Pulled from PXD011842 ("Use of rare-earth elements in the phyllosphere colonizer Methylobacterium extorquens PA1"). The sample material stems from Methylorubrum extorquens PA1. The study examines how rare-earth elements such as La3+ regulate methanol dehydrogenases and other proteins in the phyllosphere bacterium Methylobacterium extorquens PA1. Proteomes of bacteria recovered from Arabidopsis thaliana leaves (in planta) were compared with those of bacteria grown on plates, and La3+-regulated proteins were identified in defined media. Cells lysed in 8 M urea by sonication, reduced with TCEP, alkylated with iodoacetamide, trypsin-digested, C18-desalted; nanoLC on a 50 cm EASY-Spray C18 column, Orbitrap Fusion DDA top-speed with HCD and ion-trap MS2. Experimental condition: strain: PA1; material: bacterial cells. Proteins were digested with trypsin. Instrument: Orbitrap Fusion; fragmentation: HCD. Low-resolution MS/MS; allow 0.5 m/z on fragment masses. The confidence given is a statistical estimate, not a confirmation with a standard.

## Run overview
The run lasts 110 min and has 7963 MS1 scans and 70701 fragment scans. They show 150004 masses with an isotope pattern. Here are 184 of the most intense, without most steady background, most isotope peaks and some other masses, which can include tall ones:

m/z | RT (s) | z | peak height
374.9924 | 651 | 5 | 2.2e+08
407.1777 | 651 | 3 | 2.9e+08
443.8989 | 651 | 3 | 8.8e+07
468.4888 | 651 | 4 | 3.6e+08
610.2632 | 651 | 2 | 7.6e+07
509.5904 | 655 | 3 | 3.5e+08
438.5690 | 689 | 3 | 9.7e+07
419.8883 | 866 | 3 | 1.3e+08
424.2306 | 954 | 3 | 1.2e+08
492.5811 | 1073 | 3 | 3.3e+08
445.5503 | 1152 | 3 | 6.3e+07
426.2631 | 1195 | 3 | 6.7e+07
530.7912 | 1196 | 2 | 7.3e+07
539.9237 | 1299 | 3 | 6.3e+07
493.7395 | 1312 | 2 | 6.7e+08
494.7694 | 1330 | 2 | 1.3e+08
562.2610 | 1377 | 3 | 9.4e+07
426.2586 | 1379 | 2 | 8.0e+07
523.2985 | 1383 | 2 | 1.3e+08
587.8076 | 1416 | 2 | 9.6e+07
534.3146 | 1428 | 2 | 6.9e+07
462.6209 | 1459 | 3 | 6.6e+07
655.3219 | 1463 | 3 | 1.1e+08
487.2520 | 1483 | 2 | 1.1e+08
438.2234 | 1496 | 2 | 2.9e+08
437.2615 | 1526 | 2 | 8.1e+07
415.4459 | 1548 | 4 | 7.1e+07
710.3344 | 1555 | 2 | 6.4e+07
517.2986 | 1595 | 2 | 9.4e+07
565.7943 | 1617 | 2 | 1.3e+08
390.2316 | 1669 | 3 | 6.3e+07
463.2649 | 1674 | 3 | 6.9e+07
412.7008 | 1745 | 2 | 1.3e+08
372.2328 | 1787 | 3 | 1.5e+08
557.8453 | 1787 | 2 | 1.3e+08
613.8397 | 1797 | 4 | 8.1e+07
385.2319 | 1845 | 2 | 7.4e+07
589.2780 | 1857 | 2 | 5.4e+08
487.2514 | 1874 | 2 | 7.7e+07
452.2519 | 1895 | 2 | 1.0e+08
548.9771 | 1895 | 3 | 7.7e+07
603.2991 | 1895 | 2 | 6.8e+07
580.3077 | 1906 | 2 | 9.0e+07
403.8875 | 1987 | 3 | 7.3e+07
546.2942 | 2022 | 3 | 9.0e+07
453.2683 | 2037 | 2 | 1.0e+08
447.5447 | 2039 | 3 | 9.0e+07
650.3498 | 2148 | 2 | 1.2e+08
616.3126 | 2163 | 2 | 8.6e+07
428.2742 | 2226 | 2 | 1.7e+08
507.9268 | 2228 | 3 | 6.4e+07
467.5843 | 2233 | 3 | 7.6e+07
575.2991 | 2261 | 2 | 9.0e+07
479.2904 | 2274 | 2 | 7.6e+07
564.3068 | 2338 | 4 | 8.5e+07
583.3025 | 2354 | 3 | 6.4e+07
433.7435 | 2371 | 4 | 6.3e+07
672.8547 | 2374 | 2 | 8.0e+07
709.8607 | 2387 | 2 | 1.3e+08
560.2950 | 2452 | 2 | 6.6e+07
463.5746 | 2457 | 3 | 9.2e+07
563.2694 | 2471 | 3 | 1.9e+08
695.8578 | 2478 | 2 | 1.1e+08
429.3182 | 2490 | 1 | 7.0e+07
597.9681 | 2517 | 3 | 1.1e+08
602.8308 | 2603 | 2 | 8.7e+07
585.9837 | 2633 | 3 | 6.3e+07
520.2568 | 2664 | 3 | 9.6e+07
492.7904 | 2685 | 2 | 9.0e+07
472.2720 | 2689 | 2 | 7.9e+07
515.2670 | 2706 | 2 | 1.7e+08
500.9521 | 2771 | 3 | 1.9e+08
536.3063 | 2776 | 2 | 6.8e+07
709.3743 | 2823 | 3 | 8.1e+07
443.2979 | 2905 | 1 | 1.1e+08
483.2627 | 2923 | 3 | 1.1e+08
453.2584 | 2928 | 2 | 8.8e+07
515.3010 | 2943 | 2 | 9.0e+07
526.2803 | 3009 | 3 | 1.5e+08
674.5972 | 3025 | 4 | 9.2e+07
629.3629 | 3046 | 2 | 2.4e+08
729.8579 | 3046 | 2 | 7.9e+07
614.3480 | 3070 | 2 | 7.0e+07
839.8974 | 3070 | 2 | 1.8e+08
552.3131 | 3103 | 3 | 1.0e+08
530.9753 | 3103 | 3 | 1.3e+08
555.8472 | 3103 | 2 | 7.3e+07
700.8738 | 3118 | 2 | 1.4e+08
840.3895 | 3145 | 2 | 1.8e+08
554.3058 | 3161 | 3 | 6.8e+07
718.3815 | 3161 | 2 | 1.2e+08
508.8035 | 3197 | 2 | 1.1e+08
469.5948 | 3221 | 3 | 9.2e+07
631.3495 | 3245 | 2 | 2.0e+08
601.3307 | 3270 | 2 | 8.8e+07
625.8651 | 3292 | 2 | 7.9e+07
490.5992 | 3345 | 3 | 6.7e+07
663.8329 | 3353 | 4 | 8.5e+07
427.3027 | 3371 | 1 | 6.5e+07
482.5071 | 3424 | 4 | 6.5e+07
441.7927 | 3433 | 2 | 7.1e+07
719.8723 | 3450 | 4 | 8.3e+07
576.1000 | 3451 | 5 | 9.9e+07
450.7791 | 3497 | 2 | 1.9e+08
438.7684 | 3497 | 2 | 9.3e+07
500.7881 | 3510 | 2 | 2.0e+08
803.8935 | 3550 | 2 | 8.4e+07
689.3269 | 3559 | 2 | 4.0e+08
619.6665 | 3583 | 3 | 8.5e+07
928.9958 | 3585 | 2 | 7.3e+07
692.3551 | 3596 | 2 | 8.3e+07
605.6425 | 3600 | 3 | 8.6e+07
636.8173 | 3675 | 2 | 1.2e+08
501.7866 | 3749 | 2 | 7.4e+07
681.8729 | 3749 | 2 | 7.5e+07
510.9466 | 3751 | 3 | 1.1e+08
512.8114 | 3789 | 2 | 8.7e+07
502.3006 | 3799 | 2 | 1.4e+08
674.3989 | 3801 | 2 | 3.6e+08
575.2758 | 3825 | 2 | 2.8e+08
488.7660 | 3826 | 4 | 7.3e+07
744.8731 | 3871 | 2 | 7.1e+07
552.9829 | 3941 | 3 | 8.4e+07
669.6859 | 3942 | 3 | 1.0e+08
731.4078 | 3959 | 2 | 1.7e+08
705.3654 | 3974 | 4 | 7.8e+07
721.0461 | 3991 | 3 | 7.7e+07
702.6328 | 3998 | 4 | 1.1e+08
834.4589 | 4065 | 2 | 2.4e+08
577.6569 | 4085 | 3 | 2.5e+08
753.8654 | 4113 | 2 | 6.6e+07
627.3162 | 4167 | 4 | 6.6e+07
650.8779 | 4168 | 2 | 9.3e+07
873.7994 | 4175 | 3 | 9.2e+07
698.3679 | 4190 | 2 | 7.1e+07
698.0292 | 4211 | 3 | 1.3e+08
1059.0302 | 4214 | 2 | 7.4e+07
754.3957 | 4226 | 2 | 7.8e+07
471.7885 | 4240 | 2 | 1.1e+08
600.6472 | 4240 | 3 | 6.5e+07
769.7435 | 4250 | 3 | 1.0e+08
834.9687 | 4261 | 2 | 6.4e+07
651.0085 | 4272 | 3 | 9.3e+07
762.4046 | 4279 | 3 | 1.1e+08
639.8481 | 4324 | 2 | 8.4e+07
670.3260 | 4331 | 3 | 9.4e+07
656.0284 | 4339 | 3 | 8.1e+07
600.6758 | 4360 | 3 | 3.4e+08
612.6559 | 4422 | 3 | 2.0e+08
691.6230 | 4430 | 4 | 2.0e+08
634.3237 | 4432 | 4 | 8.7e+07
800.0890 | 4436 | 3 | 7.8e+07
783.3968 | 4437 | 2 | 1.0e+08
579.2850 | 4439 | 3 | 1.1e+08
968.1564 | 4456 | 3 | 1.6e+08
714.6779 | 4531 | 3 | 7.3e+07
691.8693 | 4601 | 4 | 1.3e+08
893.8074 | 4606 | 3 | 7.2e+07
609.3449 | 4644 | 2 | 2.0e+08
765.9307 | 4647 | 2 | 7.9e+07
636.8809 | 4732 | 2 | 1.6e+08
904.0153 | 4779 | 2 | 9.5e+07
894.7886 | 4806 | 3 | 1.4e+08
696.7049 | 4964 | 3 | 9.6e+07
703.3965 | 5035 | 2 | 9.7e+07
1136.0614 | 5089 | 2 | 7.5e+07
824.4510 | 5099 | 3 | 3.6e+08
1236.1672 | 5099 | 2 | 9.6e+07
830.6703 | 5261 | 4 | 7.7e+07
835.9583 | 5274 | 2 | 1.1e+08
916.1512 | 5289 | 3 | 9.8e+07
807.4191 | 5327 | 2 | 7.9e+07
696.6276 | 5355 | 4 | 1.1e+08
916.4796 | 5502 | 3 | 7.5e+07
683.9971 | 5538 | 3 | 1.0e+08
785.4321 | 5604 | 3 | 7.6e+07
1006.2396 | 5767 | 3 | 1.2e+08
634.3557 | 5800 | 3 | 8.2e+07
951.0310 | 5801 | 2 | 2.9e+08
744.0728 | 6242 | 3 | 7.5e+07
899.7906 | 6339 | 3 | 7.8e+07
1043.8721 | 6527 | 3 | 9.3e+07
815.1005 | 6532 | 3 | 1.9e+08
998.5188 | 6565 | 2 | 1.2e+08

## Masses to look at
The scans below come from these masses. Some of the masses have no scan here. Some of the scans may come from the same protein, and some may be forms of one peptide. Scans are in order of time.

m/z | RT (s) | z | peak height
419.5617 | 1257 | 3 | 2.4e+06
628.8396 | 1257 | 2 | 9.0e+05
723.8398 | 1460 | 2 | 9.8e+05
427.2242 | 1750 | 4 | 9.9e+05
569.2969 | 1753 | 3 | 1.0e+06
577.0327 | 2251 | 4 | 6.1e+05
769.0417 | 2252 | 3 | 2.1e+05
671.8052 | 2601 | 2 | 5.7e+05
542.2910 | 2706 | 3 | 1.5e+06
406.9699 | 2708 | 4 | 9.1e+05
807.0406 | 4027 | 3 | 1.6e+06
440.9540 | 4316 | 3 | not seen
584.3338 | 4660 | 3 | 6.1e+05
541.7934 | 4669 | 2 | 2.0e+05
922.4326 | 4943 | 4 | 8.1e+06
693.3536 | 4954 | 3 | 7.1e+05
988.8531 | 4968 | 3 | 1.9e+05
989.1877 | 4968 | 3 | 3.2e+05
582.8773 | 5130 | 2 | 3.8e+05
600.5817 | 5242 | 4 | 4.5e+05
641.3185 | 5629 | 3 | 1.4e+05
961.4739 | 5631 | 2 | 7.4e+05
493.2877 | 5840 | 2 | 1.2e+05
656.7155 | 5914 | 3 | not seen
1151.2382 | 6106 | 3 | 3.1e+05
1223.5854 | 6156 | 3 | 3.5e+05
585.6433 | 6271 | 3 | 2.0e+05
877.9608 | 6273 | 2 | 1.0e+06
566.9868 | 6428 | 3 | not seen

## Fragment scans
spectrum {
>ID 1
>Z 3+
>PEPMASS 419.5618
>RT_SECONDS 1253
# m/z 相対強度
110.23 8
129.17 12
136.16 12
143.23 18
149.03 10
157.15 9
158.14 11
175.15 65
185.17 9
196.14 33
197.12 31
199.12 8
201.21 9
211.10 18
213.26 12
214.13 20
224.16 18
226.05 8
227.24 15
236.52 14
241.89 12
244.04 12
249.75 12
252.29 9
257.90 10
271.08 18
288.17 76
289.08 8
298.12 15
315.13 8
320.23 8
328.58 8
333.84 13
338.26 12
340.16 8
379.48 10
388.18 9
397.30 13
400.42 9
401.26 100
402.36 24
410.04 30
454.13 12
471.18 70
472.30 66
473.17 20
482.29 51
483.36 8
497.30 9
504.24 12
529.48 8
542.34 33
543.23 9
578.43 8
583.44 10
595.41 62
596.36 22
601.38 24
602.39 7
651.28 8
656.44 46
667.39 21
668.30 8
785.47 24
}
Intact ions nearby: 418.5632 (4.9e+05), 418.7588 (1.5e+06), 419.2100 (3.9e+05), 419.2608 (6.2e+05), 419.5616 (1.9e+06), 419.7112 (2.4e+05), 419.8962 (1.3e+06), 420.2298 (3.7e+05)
Explained peaks:
mz,ion
401.26,y3+
288.17,y2+
471.18,b4+
472.30,y4+
175.15,y1+
656.44,b6+
601.38,y5+
402.36,y3+ isotope
473.17,y4+ isotope
211.10,b2-NH3+
158.14,y1-NH3+
157.15,y1-H2O+
328.58,b6++
602.39,y5+ isotope
Hits:
  ARQDANEALLR [0.99]
Protein: 2-oxoglutarate dehydrogenase E1 component (KEC54_09435, A0AAX3WMK6, Methylorubrum extorquens)

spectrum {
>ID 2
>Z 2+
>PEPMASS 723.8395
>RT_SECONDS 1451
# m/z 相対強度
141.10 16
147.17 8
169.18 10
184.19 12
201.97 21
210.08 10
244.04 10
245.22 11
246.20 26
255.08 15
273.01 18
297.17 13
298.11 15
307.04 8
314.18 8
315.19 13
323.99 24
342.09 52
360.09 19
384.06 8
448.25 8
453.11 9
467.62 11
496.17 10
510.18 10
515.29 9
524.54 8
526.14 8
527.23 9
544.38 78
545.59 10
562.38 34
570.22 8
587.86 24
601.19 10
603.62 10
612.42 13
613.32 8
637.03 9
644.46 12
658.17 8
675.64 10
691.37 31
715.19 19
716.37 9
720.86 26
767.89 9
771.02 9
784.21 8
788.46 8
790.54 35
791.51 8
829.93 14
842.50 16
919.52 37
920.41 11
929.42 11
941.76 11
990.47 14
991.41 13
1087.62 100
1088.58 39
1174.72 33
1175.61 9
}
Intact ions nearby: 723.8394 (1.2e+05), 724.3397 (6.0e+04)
Explained peaks:
mz,ion
1087.62,y11+
544.38,y11++
342.09,b5-H2O+
1088.58,y11+ isotope
919.52,y9+
790.54,y8+
562.38,y6+
1174.72,y12+
691.37,y7+
246.20,y2+
587.86,y12++
201.97,b3+
360.09,b5+
715.19,prec-H2O++
273.01,b4+
255.08,b4-H2O+
990.47,y10+
184.19,b3-H2O+
245.22,a4+
920.41,y9+ isotope
510.18,b7-H2O+
1175.61,y12+ isotope
147.17,y1+
791.51,y8+ isotope
Hits:
  GGSASPAEVEGSGDVK [0.99]
Protein: 2-oxoglutarate dehydrogenase E1 component (KEC54_09435, A0AAX3WMK6, Methylorubrum extorquens)

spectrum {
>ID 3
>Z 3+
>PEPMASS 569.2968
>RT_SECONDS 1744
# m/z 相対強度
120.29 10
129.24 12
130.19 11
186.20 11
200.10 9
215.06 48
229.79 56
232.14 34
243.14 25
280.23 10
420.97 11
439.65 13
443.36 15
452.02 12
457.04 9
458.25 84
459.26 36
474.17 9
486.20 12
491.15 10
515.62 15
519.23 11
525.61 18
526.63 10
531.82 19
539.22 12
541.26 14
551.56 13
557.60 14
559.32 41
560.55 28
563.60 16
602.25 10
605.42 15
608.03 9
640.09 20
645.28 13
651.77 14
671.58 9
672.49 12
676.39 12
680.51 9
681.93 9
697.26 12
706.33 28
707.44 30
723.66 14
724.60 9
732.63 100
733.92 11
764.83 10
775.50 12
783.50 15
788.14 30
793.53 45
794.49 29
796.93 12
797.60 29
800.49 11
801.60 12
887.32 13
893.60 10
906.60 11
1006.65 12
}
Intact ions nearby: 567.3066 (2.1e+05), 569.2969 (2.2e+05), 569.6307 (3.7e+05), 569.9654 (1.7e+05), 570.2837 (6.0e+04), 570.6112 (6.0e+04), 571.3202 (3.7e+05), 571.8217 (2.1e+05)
Explained peaks:
mz,ion
732.63,y13++
458.25,y4+
229.79,y4++
793.53,y7+
559.32,y5+
459.26,y4+ isotope
232.14,y2+
788.14,y14-H2O++
794.49,y7+ isotope
706.33,y6+
243.14,b2+
640.09,y11++
563.60,prec-H2O+++
541.26,y5-H2O+
796.93,y14++
906.60,y8+
800.49,b7+
280.23,y5++
Hits:
  IEGKDKEISFTPEGR [0.99]
Protein: 2-oxoglutarate dehydrogenase E1 component (KEC54_09435, A0AAX3WMK6, Methylorubrum extorquens)

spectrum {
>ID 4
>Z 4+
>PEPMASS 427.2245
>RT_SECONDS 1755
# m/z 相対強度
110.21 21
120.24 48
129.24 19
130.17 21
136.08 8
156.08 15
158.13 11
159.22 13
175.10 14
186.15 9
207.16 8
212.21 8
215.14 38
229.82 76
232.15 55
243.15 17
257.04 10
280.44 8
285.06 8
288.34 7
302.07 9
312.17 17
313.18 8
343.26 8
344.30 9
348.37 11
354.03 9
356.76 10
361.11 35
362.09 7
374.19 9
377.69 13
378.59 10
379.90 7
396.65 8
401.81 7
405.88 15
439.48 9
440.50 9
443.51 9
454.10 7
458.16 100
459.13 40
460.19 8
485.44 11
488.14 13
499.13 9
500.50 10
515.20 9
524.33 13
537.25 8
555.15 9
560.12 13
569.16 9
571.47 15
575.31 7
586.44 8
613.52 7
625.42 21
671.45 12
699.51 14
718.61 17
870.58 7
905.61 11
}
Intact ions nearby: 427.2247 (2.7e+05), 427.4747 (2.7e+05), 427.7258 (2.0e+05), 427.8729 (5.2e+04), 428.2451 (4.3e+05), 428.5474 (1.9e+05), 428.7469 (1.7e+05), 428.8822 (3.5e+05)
The same neutral mass as scan 3, at another charge and at about the same time. The peaks in common include that scan's b2+, y2+, y4+ and y4++.
Explained peaks:
mz,ion
458.16,y4+
229.82,y4++
232.15,y2+
120.24,Imm-F
459.13,y4+ isotope
215.14,a2+
361.11,y3+
243.15,b2+
175.10,y1+
671.45,b6+
158.13,y1-NH3+
343.26,y3-H2O+
362.09,y3+ isotope
Hits:
  IEGKDKEISFTPEGR [0.99]
Protein: 2-oxoglutarate dehydrogenase E1 component (KEC54_09435, A0AAX3WMK6, Methylorubrum extorquens)

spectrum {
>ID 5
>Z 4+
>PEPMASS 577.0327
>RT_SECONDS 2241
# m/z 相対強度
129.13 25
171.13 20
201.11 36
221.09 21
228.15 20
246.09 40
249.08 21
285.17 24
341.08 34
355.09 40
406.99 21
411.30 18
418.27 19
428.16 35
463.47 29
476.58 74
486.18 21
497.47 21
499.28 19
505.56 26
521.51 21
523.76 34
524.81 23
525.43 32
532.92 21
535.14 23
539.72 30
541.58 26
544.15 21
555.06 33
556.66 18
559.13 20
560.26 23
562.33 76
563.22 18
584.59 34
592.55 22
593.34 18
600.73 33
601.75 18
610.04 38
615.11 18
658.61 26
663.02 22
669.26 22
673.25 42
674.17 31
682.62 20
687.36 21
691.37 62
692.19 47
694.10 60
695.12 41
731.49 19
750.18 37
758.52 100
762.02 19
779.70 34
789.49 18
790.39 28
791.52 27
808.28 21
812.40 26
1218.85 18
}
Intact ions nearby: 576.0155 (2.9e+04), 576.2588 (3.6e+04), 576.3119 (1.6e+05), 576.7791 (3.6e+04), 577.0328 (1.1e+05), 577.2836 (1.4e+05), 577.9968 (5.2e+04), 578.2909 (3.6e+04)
Compared with scan 2, the neutral mass is about 858.44 Da heavier. Recurring here: that scan's y2+, y6+, y7+ and y8+.
Explained peaks:
mz,ion
758.52,b15++
562.33,y6+
691.37,y7+
694.10,b14++
246.09,y2+
610.04,b12++
790.39,y8+
658.61,b13++
129.13,y1-H2O+
406.99,b12+++
808.28,b16++
171.13,b2+
228.15,b4++ or y2-H2O+
418.27,y4+
731.49,b6+
563.22,y6+ isotope
Hits:
  AVFHEFKGGSASPAEVEGSGDVK [0.99]
Protein: 2-oxoglutarate dehydrogenase E1 component (KEC54_09435, A0AAX3WMK6, Methylorubrum extorquens)

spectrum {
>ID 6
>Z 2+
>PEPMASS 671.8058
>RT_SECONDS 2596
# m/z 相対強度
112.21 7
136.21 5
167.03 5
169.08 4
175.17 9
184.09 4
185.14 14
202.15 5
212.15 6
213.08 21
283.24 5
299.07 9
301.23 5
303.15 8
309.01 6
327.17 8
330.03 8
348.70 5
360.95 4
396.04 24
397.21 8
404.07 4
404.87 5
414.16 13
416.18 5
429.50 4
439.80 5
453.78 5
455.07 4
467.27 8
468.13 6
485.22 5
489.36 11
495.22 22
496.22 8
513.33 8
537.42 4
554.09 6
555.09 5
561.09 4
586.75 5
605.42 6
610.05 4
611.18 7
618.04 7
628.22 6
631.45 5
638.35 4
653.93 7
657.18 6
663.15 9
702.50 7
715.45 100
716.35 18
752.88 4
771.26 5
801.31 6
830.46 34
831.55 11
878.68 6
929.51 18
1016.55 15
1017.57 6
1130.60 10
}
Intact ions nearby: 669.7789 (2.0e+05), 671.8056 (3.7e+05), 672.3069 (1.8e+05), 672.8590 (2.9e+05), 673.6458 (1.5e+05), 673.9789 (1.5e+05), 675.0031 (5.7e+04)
Explained peaks:
mz,ion
715.45,y5+
830.46,y6+
495.22,b5-H2O+
213.08,b2+
929.51,y7+
716.35,y5+ isotope
1016.55,y8+
185.14,a2+
414.16,b4+
831.55,y6+ isotope
489.36,y3+
1130.60,y9+
663.15,prec-H2O++
175.17,y1+
299.07,a3+
303.15,y2+
327.17,b3+
513.33,b5+
628.22,b6+
1017.57,y8+ isotope
Hits:
  DPNSVDPEWQR [0.99]
Protein: 2-oxoglutarate dehydrogenase E1 component (KEC54_09435, A0AAX3WMK6, Methylorubrum extorquens)

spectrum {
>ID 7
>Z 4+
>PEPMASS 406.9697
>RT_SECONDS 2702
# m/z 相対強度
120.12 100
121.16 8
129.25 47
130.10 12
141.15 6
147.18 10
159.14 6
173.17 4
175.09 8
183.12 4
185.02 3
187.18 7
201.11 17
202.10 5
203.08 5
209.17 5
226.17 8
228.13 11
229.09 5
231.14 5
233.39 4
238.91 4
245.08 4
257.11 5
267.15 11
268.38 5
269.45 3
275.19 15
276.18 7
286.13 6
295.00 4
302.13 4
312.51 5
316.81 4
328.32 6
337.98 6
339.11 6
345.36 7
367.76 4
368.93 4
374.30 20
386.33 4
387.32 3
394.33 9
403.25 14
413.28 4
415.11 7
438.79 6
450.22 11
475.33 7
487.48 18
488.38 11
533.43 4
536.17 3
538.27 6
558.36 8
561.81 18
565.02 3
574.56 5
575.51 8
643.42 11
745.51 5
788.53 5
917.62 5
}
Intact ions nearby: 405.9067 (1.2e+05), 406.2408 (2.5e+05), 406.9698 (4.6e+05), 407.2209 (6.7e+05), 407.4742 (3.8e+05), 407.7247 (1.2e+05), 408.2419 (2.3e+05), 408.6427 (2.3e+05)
Explained peaks:
mz,ion
120.12,Imm-F
129.25,y1-H2O+
374.30,y3+
275.19,y2+
450.22,y8-H2O++
267.15,a2+
147.18,y1+
558.36,y5+
538.27,b4+
788.53,y7+
917.62,y8+
Hits:
  FFKDLGEDDALVKK [0.99]
Protein: 2-oxoglutarate dehydrogenase E1 component (KEC54_09435, A0AAX3WMK6, Methylorubrum extorquens)

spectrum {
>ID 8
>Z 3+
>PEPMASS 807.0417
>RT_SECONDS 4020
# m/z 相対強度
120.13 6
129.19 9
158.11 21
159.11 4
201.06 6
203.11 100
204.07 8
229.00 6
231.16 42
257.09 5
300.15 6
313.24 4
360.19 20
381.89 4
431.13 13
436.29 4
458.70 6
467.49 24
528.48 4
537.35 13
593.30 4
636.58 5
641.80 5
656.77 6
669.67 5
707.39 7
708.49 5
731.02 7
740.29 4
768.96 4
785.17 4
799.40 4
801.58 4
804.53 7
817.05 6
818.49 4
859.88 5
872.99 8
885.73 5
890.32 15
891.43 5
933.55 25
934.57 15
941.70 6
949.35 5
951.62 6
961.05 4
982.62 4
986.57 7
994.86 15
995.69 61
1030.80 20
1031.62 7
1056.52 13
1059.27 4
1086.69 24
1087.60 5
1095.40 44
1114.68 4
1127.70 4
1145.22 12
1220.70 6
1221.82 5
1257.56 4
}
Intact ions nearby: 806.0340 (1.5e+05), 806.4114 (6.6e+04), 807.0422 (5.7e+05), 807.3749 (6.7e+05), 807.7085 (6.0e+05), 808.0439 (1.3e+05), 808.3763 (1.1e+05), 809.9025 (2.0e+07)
Explained peaks:
mz,ion
203.11,a2+
1095.40,y20++
231.16,b2+
933.55,y9+
467.49,y9++
1030.80,y19++
360.19,b3+
890.32,y16++
994.86,y18++
934.57,y9+ isotope
431.13,b4+
537.35,y5+
129.19,y1-H2O+
707.39,y7+
1220.70,y12+
120.13,Imm-F
1221.82,y12+ isotope
818.49,y8-H2O+
436.29,y4+
Hits:
  MVEAPIFHC[Carbamidomethyl]NGDDPEAVTFAAK [0.99]
Protein: 2-oxoglutarate dehydrogenase E1 component (KEC54_09435, A0AAX3WMK6, Methylorubrum extorquens)

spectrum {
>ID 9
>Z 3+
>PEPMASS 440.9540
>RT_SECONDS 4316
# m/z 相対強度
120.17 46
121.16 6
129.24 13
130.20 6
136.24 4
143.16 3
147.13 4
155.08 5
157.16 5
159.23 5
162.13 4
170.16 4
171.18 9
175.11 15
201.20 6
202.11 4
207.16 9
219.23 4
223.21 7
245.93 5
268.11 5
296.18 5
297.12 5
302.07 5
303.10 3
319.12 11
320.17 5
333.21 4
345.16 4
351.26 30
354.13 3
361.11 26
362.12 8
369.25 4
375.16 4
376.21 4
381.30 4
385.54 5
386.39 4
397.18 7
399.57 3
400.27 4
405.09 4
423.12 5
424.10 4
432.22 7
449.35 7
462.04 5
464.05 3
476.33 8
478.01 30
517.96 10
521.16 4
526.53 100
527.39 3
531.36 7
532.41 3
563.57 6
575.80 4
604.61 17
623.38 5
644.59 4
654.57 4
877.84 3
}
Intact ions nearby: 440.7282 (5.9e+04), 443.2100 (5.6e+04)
Explained peaks:
mz,ion
526.53,y9++
351.26,y9+++
478.01,y8++
604.61,y11++
175.11,y1+
319.12,y8+++
171.18,b2+
449.35,y7++
143.16,a2+
Hits:
  LGVPGILQVLRR [0.99]
Protein: Uncharacterized protein (TK0001_2288, A0A2N9ANZ7, Methylorubrum extorquens)

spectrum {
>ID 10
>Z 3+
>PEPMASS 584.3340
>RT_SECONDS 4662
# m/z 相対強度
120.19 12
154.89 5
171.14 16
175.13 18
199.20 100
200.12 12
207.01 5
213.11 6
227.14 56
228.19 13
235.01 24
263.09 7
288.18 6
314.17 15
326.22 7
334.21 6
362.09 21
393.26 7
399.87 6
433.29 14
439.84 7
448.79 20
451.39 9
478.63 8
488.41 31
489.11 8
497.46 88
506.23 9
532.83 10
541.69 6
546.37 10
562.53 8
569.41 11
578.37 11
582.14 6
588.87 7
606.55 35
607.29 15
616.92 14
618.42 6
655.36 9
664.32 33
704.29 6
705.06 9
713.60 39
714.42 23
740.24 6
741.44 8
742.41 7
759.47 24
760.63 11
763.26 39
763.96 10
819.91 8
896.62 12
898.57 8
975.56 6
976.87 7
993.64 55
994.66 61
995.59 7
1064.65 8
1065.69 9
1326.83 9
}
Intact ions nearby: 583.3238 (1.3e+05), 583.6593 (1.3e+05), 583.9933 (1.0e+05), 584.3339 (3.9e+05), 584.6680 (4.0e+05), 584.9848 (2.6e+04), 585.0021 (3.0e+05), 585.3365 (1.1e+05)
Explained peaks:
mz,ion
199.20,a2+
497.46,y8++
227.14,b2+
993.64,y8+
713.60,y12++
763.26,y13++
606.55,y10++
664.32,y11++
759.47,y6+
448.79,y7++
175.13,y1+
120.19,Imm-F
896.62,y7+
578.37,prec-H2O+++
760.63,y6+ isotope
532.83,y9++
1326.83,y11+
1064.65,y9+
819.91,y14++
741.44,y6-H2O+
439.84,y7-H2O++
326.22,b3+
288.18,y2+
975.56,y8-H2O+
Hits:
  LLVVDFAPHTLEQLR [0.99]
Protein: ArsR family transcriptional regulator (KEC54_09185, A0AAX3WJE0, Methylorubrum extorquens)

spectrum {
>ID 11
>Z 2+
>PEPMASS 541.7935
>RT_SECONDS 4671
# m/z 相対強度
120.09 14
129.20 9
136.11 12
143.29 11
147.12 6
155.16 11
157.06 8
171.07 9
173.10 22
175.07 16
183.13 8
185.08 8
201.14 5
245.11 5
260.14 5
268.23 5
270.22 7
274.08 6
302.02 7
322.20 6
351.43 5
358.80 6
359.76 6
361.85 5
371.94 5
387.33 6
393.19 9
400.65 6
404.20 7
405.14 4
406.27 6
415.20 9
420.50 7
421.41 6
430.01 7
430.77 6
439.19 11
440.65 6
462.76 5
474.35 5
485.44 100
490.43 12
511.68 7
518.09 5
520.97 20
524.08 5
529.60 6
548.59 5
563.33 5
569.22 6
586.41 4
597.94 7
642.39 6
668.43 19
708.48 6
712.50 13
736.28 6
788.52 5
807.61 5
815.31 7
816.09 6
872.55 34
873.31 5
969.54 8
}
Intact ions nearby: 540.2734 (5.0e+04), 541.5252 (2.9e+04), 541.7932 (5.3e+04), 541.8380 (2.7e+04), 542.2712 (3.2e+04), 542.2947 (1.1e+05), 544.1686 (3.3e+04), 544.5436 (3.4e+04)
Explained peaks:
mz,ion
485.44,y8++
872.55,y7+
520.97,y4+
668.43,y5+
175.07,y1+
120.09,Imm-F
393.19,y3+
415.20,b4+
157.06,y1-H2O+
969.54,y8+
183.13,a2+
815.31,y6+
322.20,y2+
268.23,b3+
Hits:
  LPGFFQAFR [0.99]
Protein: Uncharacterized protein (TK0001_2288, A0A2N9ANZ7, Methylorubrum extorquens)

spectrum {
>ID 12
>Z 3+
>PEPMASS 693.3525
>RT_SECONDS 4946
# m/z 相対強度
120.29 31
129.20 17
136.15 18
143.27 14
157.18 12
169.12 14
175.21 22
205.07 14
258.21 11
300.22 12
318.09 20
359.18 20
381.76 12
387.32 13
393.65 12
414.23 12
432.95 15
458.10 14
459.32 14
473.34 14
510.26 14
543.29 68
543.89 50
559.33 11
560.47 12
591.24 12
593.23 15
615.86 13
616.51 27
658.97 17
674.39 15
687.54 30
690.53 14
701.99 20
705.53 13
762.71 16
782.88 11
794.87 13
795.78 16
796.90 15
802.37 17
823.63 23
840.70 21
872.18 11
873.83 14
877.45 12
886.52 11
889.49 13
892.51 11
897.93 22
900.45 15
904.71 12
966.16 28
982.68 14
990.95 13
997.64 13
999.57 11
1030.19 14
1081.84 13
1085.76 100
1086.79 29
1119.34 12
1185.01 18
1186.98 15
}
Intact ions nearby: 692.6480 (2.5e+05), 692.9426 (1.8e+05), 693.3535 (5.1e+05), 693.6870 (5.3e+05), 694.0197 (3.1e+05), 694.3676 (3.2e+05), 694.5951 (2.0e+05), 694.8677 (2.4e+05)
Explained peaks:
mz,ion
1085.76,y9+
543.29,y9++
120.29,Imm-F
687.54,prec-H2O+++
1086.79,y9+ isotope
966.16,y18++
823.63,y15++
175.21,y1+
318.09,b3+
701.99,y12++
593.23,y10++
205.07,b2+
794.87,y14++
157.18,y1-H2O+
300.22,b3-H2O+
Hits:
  FGLDGGESMVPAMEQIIKR [0.99]
Protein: 2-oxoglutarate dehydrogenase E1 component (KEC54_09435, A0AAX3WMK6, Methylorubrum extorquens)

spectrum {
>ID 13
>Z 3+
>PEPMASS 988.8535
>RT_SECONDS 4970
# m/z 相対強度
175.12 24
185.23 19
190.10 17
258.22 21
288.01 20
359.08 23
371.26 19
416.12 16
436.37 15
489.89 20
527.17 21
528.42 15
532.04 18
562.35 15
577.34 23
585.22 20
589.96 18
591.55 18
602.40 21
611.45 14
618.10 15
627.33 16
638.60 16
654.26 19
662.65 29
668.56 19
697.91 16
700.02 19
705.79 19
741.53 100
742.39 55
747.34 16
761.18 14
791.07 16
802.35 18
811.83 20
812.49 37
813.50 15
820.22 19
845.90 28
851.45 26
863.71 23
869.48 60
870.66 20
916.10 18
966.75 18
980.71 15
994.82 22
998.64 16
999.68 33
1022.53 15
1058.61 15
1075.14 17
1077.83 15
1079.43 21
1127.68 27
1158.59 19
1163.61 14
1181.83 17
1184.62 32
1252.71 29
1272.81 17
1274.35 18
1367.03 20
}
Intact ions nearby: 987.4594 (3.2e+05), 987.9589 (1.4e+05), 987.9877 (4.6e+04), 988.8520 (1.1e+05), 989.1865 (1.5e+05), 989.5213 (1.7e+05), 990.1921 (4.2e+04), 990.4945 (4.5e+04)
Explained peaks:
mz,ion
741.53,y7+
869.48,y9+
742.39,y7+ isotope
812.49,y8+
1184.62,y12+
1252.71,b12+
1127.68,y11+
851.45,y9-H2O+
175.12,y1+
359.08,y3+
811.83,b16++
870.66,y9+ isotope
288.01,y2+
185.23,a2+
371.26,y7++
591.55,b11++
998.64,y10+
813.50,y8+ isotope
1163.61,b11-H2O+
Hits:
  LVQAHLGVFSEAIAADASGEEGAPTALAIR [0.90]
Protein: Uncharacterized protein (TK0001_2288, A0A2N9ANZ7, Methylorubrum extorquens)

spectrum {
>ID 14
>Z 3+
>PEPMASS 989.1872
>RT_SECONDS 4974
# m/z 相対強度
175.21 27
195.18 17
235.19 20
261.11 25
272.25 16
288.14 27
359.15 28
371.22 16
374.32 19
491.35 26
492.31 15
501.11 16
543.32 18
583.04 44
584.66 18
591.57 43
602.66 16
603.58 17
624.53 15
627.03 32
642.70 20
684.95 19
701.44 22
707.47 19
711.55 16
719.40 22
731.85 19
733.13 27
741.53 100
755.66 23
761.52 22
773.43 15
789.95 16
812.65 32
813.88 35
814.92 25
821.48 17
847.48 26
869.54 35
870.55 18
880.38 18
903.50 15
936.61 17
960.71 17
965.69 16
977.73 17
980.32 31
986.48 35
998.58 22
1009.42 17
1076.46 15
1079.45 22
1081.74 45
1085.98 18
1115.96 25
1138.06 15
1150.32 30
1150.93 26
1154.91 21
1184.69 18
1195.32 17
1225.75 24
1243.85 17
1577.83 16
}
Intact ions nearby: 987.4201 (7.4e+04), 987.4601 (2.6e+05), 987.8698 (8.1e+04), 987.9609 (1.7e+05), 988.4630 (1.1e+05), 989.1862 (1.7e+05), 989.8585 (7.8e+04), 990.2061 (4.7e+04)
Explained peaks:
mz,ion
741.53,y7+
591.57,b11++
869.54,y9+
812.65,y8+
627.03,b12++
359.15,y3+
288.14,y2+
175.21,y1+
847.48,b17++
719.40,b7+
701.44,b7-H2O+
998.58,y10+
1184.69,y12+
870.55,y9+ isotope
543.32,y5+
195.18,b2-H2O+
965.69,b9+
272.25,y5++
371.22,y7++
Hits:
  LVQAHLGVFSEAIAADASGEEGAPTALAIR at M+1 [0.90]
Protein: Uncharacterized protein (TK0001_2288, A0A2N9ANZ7, Methylorubrum extorquens)

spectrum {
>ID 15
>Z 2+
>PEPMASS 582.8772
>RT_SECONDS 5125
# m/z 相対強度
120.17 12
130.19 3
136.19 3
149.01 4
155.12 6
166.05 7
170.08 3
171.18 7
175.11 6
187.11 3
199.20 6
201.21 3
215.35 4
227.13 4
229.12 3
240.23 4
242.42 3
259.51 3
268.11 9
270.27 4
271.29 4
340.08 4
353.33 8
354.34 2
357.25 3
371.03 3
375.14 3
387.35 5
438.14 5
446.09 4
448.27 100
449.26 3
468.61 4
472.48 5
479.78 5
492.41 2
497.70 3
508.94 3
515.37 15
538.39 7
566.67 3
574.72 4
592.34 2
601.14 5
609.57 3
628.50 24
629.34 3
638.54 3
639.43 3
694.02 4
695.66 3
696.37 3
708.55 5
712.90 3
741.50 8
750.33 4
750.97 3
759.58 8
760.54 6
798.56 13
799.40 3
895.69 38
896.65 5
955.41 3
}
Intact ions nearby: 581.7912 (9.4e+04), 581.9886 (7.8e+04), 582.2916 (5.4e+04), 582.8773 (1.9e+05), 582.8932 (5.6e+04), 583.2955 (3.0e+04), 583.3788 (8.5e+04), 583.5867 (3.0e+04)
Against scan 9, the neutral mass is about 156.10 Da lighter. Recurring here: scan 9's b2+ and y1+. Moved by the same mass, divided by the ion's charge: that scan's y9++ to 448.27 (y8++ here).
Explained peaks:
mz,ion
448.27,y8++
895.69,y8+
628.50,y5+
515.37,y4+
798.56,y7+
741.50,y6+
171.18,b2+
175.11,y1+
896.65,y8+ isotope
387.35,y3+
629.34,y5+ isotope
799.40,y7+ isotope
Hits:
  LGVPGILQVLR [0.99]
Protein: Uncharacterized protein (TK0001_2288, A0A2N9ANZ7, Methylorubrum extorquens)

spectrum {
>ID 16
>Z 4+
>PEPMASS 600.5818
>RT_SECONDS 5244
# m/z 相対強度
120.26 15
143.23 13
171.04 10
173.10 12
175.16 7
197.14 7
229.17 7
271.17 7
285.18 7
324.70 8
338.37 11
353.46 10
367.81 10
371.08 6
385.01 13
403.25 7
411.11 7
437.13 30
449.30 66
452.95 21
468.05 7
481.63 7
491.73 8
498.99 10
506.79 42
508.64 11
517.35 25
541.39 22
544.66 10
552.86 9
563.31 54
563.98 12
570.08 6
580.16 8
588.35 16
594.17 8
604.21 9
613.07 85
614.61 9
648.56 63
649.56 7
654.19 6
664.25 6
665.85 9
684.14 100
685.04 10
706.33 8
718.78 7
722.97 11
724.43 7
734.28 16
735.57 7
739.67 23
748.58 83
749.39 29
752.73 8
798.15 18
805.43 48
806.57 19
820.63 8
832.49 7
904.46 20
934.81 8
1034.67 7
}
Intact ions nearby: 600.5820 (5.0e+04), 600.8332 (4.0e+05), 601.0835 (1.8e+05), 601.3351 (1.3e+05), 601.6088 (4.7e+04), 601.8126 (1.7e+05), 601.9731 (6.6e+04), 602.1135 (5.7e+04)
Explained peaks:
mz,ion
684.14,y13++
613.07,y11++
748.58,y14++
449.30,y8++
648.56,y12++
563.31,y10++
805.43,b8+
506.79,y9++
437.13,b4+
517.35,b10++
541.39,y4+
452.95,b9++
904.46,b9+
806.57,b8+ isotope
798.15,y15++
588.35,b12++
734.28,b7+
385.01,y3+
173.10,a2+
367.81,b7++
552.86,b11++
706.33,a7+
175.16,y1+
Hits:
  SLHVPEAAVEAAVLDALGDRPIR [0.99]
Protein: ArsR family transcriptional regulator (KEC54_09185, A0AAX3WJE0, Methylorubrum extorquens)

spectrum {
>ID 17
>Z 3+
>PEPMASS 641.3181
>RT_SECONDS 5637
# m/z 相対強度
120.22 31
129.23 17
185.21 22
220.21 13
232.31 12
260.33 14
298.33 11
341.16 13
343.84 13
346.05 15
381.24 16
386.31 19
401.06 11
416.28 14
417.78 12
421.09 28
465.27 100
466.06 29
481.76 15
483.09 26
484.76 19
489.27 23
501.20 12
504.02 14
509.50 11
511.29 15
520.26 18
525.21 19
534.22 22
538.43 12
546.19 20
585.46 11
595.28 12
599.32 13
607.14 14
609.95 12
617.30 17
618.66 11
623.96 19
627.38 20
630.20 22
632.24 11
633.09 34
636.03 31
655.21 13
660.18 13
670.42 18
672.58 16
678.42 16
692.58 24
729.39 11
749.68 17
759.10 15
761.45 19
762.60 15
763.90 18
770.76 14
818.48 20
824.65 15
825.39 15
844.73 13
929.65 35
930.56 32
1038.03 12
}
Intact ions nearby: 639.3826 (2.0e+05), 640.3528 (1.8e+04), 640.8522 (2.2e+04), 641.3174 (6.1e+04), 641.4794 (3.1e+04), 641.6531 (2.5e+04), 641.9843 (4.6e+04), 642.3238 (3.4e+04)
Against scan 12, the neutral mass is about 156.10 Da lighter. Shifted by that mass, divided by the ion's charge: that scan's y9+ to 929.65 (y8+ here), y9++ to 465.27 (y8++ here), y12++ to 623.96 (y11++ here).
Explained peaks:
mz,ion
465.27,y8++
929.65,y8+
120.22,Imm-F
623.96,y11++
761.45,y6+
260.33,y2+
501.20,y4+
Hits:
  FGLDGGESMVPAMEQIIK [0.90]
Protein: 2-oxoglutarate dehydrogenase E1 component (KEC54_09435, A0AAX3WMK6, Methylorubrum extorquens)

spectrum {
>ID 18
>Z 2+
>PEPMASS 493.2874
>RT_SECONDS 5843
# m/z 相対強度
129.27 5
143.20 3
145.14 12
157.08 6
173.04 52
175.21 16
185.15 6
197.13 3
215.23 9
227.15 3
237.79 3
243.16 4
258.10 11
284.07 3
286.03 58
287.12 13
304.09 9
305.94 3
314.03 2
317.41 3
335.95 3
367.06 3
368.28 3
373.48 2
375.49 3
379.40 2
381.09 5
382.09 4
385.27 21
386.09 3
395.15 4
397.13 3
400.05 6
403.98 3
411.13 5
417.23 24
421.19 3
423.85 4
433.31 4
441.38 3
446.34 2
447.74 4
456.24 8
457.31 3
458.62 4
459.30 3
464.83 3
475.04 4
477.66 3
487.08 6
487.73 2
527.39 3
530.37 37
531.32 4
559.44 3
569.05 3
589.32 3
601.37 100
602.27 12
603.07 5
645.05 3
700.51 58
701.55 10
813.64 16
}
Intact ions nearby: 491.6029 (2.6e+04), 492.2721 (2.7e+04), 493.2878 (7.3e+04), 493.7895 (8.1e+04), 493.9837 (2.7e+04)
Explained peaks:
mz,ion
601.37,y5+
700.51,y6+
286.03,b2+
173.04,b1+
530.37,y4+
417.23,y3+
385.27,b3+
175.21,y1+
813.64,y7+
145.14,a1+
602.27,y5+ isotope
258.10,a2+
701.55,y6+ isotope
304.09,y2+
456.24,b4+
157.08,y1-H2O+
531.32,y4+ isotope
457.31,b4+ isotope
386.09,b3+ isotope
Hits:
  [Carbamyl]-EIVAILER [0.90]
Protein: 2-oxoglutarate dehydrogenase E1 component (KEC54_09435, A0AAX3WMK6, Methylorubrum extorquens)

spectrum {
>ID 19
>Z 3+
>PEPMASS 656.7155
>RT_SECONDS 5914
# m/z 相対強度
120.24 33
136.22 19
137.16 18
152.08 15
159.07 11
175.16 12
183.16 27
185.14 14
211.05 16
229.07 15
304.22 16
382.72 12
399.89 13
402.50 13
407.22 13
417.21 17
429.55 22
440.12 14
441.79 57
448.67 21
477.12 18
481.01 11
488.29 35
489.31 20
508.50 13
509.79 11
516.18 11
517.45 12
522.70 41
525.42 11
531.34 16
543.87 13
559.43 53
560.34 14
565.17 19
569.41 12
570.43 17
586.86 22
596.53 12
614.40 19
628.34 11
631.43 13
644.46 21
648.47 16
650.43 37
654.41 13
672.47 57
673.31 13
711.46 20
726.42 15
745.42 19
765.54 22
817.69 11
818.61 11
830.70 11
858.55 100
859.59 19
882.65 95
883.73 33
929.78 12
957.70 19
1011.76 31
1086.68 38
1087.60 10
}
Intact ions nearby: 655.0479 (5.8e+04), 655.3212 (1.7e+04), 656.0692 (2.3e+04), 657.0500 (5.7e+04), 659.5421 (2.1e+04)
Explained peaks:
mz,ion
858.55,b8+
882.65,y8+
441.79,y8++
672.47,y6+
559.43,y5+
1086.68,b10+
488.29,y4+
120.24,Imm-F
883.73,y8+ isotope
1011.76,y9+
711.46,b7+
957.70,b9+
859.59,b8+ isotope
417.21,y3+
304.22,y2+
560.34,y5+ isotope
543.87,b10++
673.31,y6+ isotope
654.41,b6+ or y6-H2O+
175.16,y1+
1087.60,b10+ isotope
Hits:
  LREAAIGFVEPLIAALER [0.99]
Protein: ArsR family transcriptional regulator (KEC54_09185, A0AAX3WJE0, Methylorubrum extorquens)

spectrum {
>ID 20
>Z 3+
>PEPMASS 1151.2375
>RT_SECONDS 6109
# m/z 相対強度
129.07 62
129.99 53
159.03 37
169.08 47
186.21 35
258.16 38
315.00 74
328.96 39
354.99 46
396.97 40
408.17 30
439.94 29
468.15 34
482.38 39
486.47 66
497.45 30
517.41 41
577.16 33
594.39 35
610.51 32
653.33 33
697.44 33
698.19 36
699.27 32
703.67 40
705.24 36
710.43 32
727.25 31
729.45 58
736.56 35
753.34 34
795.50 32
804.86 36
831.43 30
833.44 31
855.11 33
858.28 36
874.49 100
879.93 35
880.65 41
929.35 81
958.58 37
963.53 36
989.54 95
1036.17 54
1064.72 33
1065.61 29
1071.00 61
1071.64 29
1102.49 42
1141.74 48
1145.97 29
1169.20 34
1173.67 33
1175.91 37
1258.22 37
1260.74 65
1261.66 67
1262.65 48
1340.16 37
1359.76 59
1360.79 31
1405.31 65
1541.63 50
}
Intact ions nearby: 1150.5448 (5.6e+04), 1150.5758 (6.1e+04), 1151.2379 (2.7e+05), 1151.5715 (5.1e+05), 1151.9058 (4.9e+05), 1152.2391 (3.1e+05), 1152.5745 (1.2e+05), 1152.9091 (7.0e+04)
Explained peaks:
mz,ion
874.49,y8+
989.54,y9+
315.00,b3+
1260.74,y12+
129.07,y1-H2O+
1071.00,y21++
1359.76,y13+
1102.49,y10+
517.41,y5+
703.67,y6+
1175.91,b23++
159.03,Imm-W
186.21,b2+
1173.67,y11+
1360.79,y13+ isotope
Hits:
  NAEGASWAKPNWPVVAN[Deamidated]GEIVSALDGNWGALEK [0.80]
Protein: 2-oxoglutarate dehydrogenase E1 component (KEC54_09435, A0AAX3WMK6, Methylorubrum extorquens), if the peptide is right

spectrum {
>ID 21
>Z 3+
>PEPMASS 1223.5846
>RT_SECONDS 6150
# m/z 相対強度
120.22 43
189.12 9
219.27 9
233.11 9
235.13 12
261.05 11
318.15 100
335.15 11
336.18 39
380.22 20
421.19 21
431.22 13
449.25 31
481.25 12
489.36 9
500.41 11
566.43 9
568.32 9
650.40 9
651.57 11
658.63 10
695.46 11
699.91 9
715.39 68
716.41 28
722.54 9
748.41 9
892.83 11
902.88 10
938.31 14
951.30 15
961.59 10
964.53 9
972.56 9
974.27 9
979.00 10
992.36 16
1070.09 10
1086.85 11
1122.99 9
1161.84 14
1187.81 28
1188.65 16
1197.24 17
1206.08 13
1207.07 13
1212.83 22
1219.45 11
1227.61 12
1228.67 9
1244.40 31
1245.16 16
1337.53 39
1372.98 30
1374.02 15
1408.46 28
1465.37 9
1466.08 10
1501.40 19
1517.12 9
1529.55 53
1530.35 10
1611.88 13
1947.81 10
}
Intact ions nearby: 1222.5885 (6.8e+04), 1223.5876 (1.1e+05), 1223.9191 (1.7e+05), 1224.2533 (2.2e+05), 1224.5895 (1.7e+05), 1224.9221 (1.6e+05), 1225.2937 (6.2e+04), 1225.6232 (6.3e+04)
Explained peaks:
mz,ion
318.15,b3-H2O+
715.39,y5+
1529.55,y27++
120.22,Imm-F
1337.53,y22++
336.18,b3+
449.25,b4+
1244.40,y21++
1372.98,y23++
716.41,y5+ isotope
1408.46,y24++
1187.81,y20++
1212.83,b22-H2O++
421.19,a4+
938.31,y16++
431.22,b4-H2O+
1227.61,y10+
1122.99,y19++
189.12,b2+
489.36,y3+
1228.67,y10+ isotope
1465.37,y25++
Hits:
  TSFLYGANAAWIEELQAAYARDPNSVDPEWQR [0.99]
Protein: 2-oxoglutarate dehydrogenase E1 component (KEC54_09435, A0AAX3WMK6, Methylorubrum extorquens)

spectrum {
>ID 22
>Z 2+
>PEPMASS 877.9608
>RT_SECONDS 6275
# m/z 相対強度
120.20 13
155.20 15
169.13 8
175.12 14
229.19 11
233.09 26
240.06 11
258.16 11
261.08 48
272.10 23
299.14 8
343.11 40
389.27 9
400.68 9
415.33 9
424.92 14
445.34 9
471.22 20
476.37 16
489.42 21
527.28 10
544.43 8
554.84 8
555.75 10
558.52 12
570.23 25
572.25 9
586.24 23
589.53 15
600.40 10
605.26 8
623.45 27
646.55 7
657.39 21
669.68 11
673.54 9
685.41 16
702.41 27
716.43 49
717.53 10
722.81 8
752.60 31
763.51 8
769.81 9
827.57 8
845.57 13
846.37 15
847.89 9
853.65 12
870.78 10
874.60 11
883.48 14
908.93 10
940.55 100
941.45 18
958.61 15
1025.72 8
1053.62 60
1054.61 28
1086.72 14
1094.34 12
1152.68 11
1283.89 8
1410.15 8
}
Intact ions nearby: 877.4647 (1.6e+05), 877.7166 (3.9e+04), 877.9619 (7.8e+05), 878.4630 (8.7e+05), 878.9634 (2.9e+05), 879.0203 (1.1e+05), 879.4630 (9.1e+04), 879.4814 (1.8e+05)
Explained peaks:
mz,ion
940.55,y8+
1053.62,y9+
261.08,b2+
752.60,y6+
1054.61,y9+ isotope
702.41,b6+
623.45,y5+
233.09,a2+
489.42,b4+
941.45,y8+ isotope
685.41,b6-NH3+
476.37,y4+
175.12,y1+
883.48,y7+
120.20,Imm-F
1152.68,y10+
527.28,y9++
389.27,y3+
Hits:
  IFLDNVLGMEFSTIR [0.99]
Protein: 2-oxoglutarate dehydrogenase E1 component (KEC54_09435, A0AAX3WMK6, Methylorubrum extorquens)

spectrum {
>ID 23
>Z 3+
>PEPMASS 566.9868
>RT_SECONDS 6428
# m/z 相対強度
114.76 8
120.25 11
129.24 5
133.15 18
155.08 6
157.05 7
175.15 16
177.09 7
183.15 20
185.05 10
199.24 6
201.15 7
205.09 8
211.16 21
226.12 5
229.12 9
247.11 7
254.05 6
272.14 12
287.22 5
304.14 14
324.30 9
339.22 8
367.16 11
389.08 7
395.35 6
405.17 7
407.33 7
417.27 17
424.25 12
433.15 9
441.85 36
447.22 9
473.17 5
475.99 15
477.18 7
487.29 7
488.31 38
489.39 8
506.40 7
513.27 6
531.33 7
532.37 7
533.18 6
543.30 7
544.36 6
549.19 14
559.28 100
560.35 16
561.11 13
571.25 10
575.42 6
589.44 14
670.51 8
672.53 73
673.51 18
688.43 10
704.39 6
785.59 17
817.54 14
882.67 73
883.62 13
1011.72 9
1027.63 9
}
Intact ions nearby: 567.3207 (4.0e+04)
Relative to scan 19, the neutral mass is about 269.19 Da lighter. Recurring here: that scan's y2+, y3+, y4+, y5+, y6+, y8+, y8++ and y9+. Moved by the same mass: scan 19's b8+ to 589.44 (b6+ here), b9+ to 688.43 (b7+ here), b10+ to 817.54 (b8+ here).
Explained peaks:
mz,ion
559.28,y5+
882.67,y8+
672.53,y6+
488.31,y4+
441.85,y8++
183.15,b2-H2O+
673.51,y6+ isotope
785.59,y7+ or y15++
417.27,y3+
560.35,y5+ isotope
175.15,y1+
589.44,b6+
817.54,b8+
304.14,y2+
883.62,y8+ isotope
424.25,b5-H2O+
272.14,b3+
120.25,Imm-F
367.16,b4-H2O+
571.25,b6-H2O+ or b11++
688.43,b7+
1011.72,y9+
1027.63,b10+
489.39,y4+ isotope
670.51,b7-H2O+
506.40,y9++
157.05,y1-H2O+
201.15,b2+
254.05,b3-H2O+
287.22,y2-NH3+
Hits:
  EAAIGFVEPLIAALER [0.99]
Protein: ArsR family transcriptional regulator (KEC54_09185, A0AAX3WJE0, Methylorubrum extorquens)

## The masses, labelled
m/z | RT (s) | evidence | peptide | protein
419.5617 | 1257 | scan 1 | ARQDANEALLR | 2-oxoglutarate dehydrogenase E1 component (A0AAX3WMK6)
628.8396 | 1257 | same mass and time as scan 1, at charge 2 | ARQDANEALLR | 2-oxoglutarate dehydrogenase E1 component (A0AAX3WMK6)
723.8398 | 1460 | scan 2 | GGSASPAEVEGSGDVK | 2-oxoglutarate dehydrogenase E1 component (A0AAX3WMK6)
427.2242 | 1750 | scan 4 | IEGKDKEISFTPEGR | 2-oxoglutarate dehydrogenase E1 component (A0AAX3WMK6)
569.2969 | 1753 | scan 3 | IEGKDKEISFTPEGR | 2-oxoglutarate dehydrogenase E1 component (A0AAX3WMK6)
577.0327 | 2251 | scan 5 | AVFHEFKGGSASPAEVEGSGDVK | 2-oxoglutarate dehydrogenase E1 component (A0AAX3WMK6)
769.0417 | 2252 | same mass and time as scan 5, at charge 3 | AVFHEFKGGSASPAEVEGSGDVK | 2-oxoglutarate dehydrogenase E1 component (A0AAX3WMK6)
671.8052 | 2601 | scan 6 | DPNSVDPEWQR | 2-oxoglutarate dehydrogenase E1 component (A0AAX3WMK6)
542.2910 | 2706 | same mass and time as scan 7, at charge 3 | FFKDLGEDDALVKK | 2-oxoglutarate dehydrogenase E1 component (A0AAX3WMK6)
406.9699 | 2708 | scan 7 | FFKDLGEDDALVKK | 2-oxoglutarate dehydrogenase E1 component (A0AAX3WMK6)
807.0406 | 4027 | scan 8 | MVEAPIFHC[Carbamidomethyl]NGDDPEAVTFAAK | 2-oxoglutarate dehydrogenase E1 component (A0AAX3WMK6)
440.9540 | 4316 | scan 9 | LGVPGILQVLRR | Uncharacterized protein (A0A2N9ANZ7)
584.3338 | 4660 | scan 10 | LLVVDFAPHTLEQLR | ArsR family transcriptional regulator (A0AAX3WJE0)
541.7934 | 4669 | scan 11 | LPGFFQAFR | Uncharacterized protein (A0A2N9ANZ7)
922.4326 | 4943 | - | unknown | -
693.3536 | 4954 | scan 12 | FGLDGGESMVPAMEQIIKR | 2-oxoglutarate dehydrogenase E1 component (A0AAX3WMK6)
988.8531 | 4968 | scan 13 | LVQAHLGVFSEAIAADASGEEGAPTALAIR | Uncharacterized protein (A0A2N9ANZ7)
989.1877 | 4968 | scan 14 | LVQAHLGVFSEAIAADASGEEGAPTALAIR at M+1 | Uncharacterized protein (A0A2N9ANZ7)
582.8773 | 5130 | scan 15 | LGVPGILQVLR | Uncharacterized protein (A0A2N9ANZ7)
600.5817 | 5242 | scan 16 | SLHVPEAAVEAAVLDALGDRPIR | ArsR family transcriptional regulator (A0AAX3WJE0)
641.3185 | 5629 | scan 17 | FGLDGGESMVPAMEQIIK | 2-oxoglutarate dehydrogenase E1 component (A0AAX3WMK6)
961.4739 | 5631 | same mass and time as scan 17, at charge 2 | FGLDGGESMVPAMEQIIK | 2-oxoglutarate dehydrogenase E1 component (A0AAX3WMK6)
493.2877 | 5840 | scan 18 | [Carbamyl]-EIVAILER | 2-oxoglutarate dehydrogenase E1 component (A0AAX3WMK6)
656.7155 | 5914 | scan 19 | LREAAIGFVEPLIAALER | ArsR family transcriptional regulator (A0AAX3WJE0)
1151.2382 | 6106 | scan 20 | NAEGASWAKPNWPVVAN[Deamidated]GEIVSALDGNWGALEK (uncertain) | 2-oxoglutarate dehydrogenase E1 component (A0AAX3WMK6), if the peptide is right
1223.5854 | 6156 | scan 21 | TSFLYGANAAWIEELQAAYARDPNSVDPEWQR | 2-oxoglutarate dehydrogenase E1 component (A0AAX3WMK6)
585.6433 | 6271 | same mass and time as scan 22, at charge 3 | IFLDNVLGMEFSTIR | 2-oxoglutarate dehydrogenase E1 component (A0AAX3WMK6)
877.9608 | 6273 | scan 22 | IFLDNVLGMEFSTIR | 2-oxoglutarate dehydrogenase E1 component (A0AAX3WMK6)
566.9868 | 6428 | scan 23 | EAAIGFVEPLIAALER | ArsR family transcriptional regulator (A0AAX3WJE0)

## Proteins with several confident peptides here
- Scans 1, 2, 3, 4, 5, 6, 7, 8, 12, 17, 18, 21 and 22: 12 peptides of 2-oxoglutarate dehydrogenase E1 component (KEC54_09435, A0AAX3WMK6, Methylorubrum extorquens). These scans cover residues 2-58, 180-202, 228-242, 269-287, 319-341 and 460-481 of its 996 residues. Scan 20 may belong here too.
- Scans 9, 11, 13, 14 and 15: 4 peptides of Uncharacterized protein (TK0001_2288, A0A2N9ANZ7, Methylorubrum extorquens). These scans cover residues 226-234, 321-332 and 553-582 of its 846 residues.
- Scans 10, 16, 19 and 23: 4 peptides of ArsR family transcriptional regulator (KEC54_09185, A0AAX3WJE0, Methylorubrum extorquens). These scans cover residues 87-104, 143-165 and 262-276 of its 349 residues.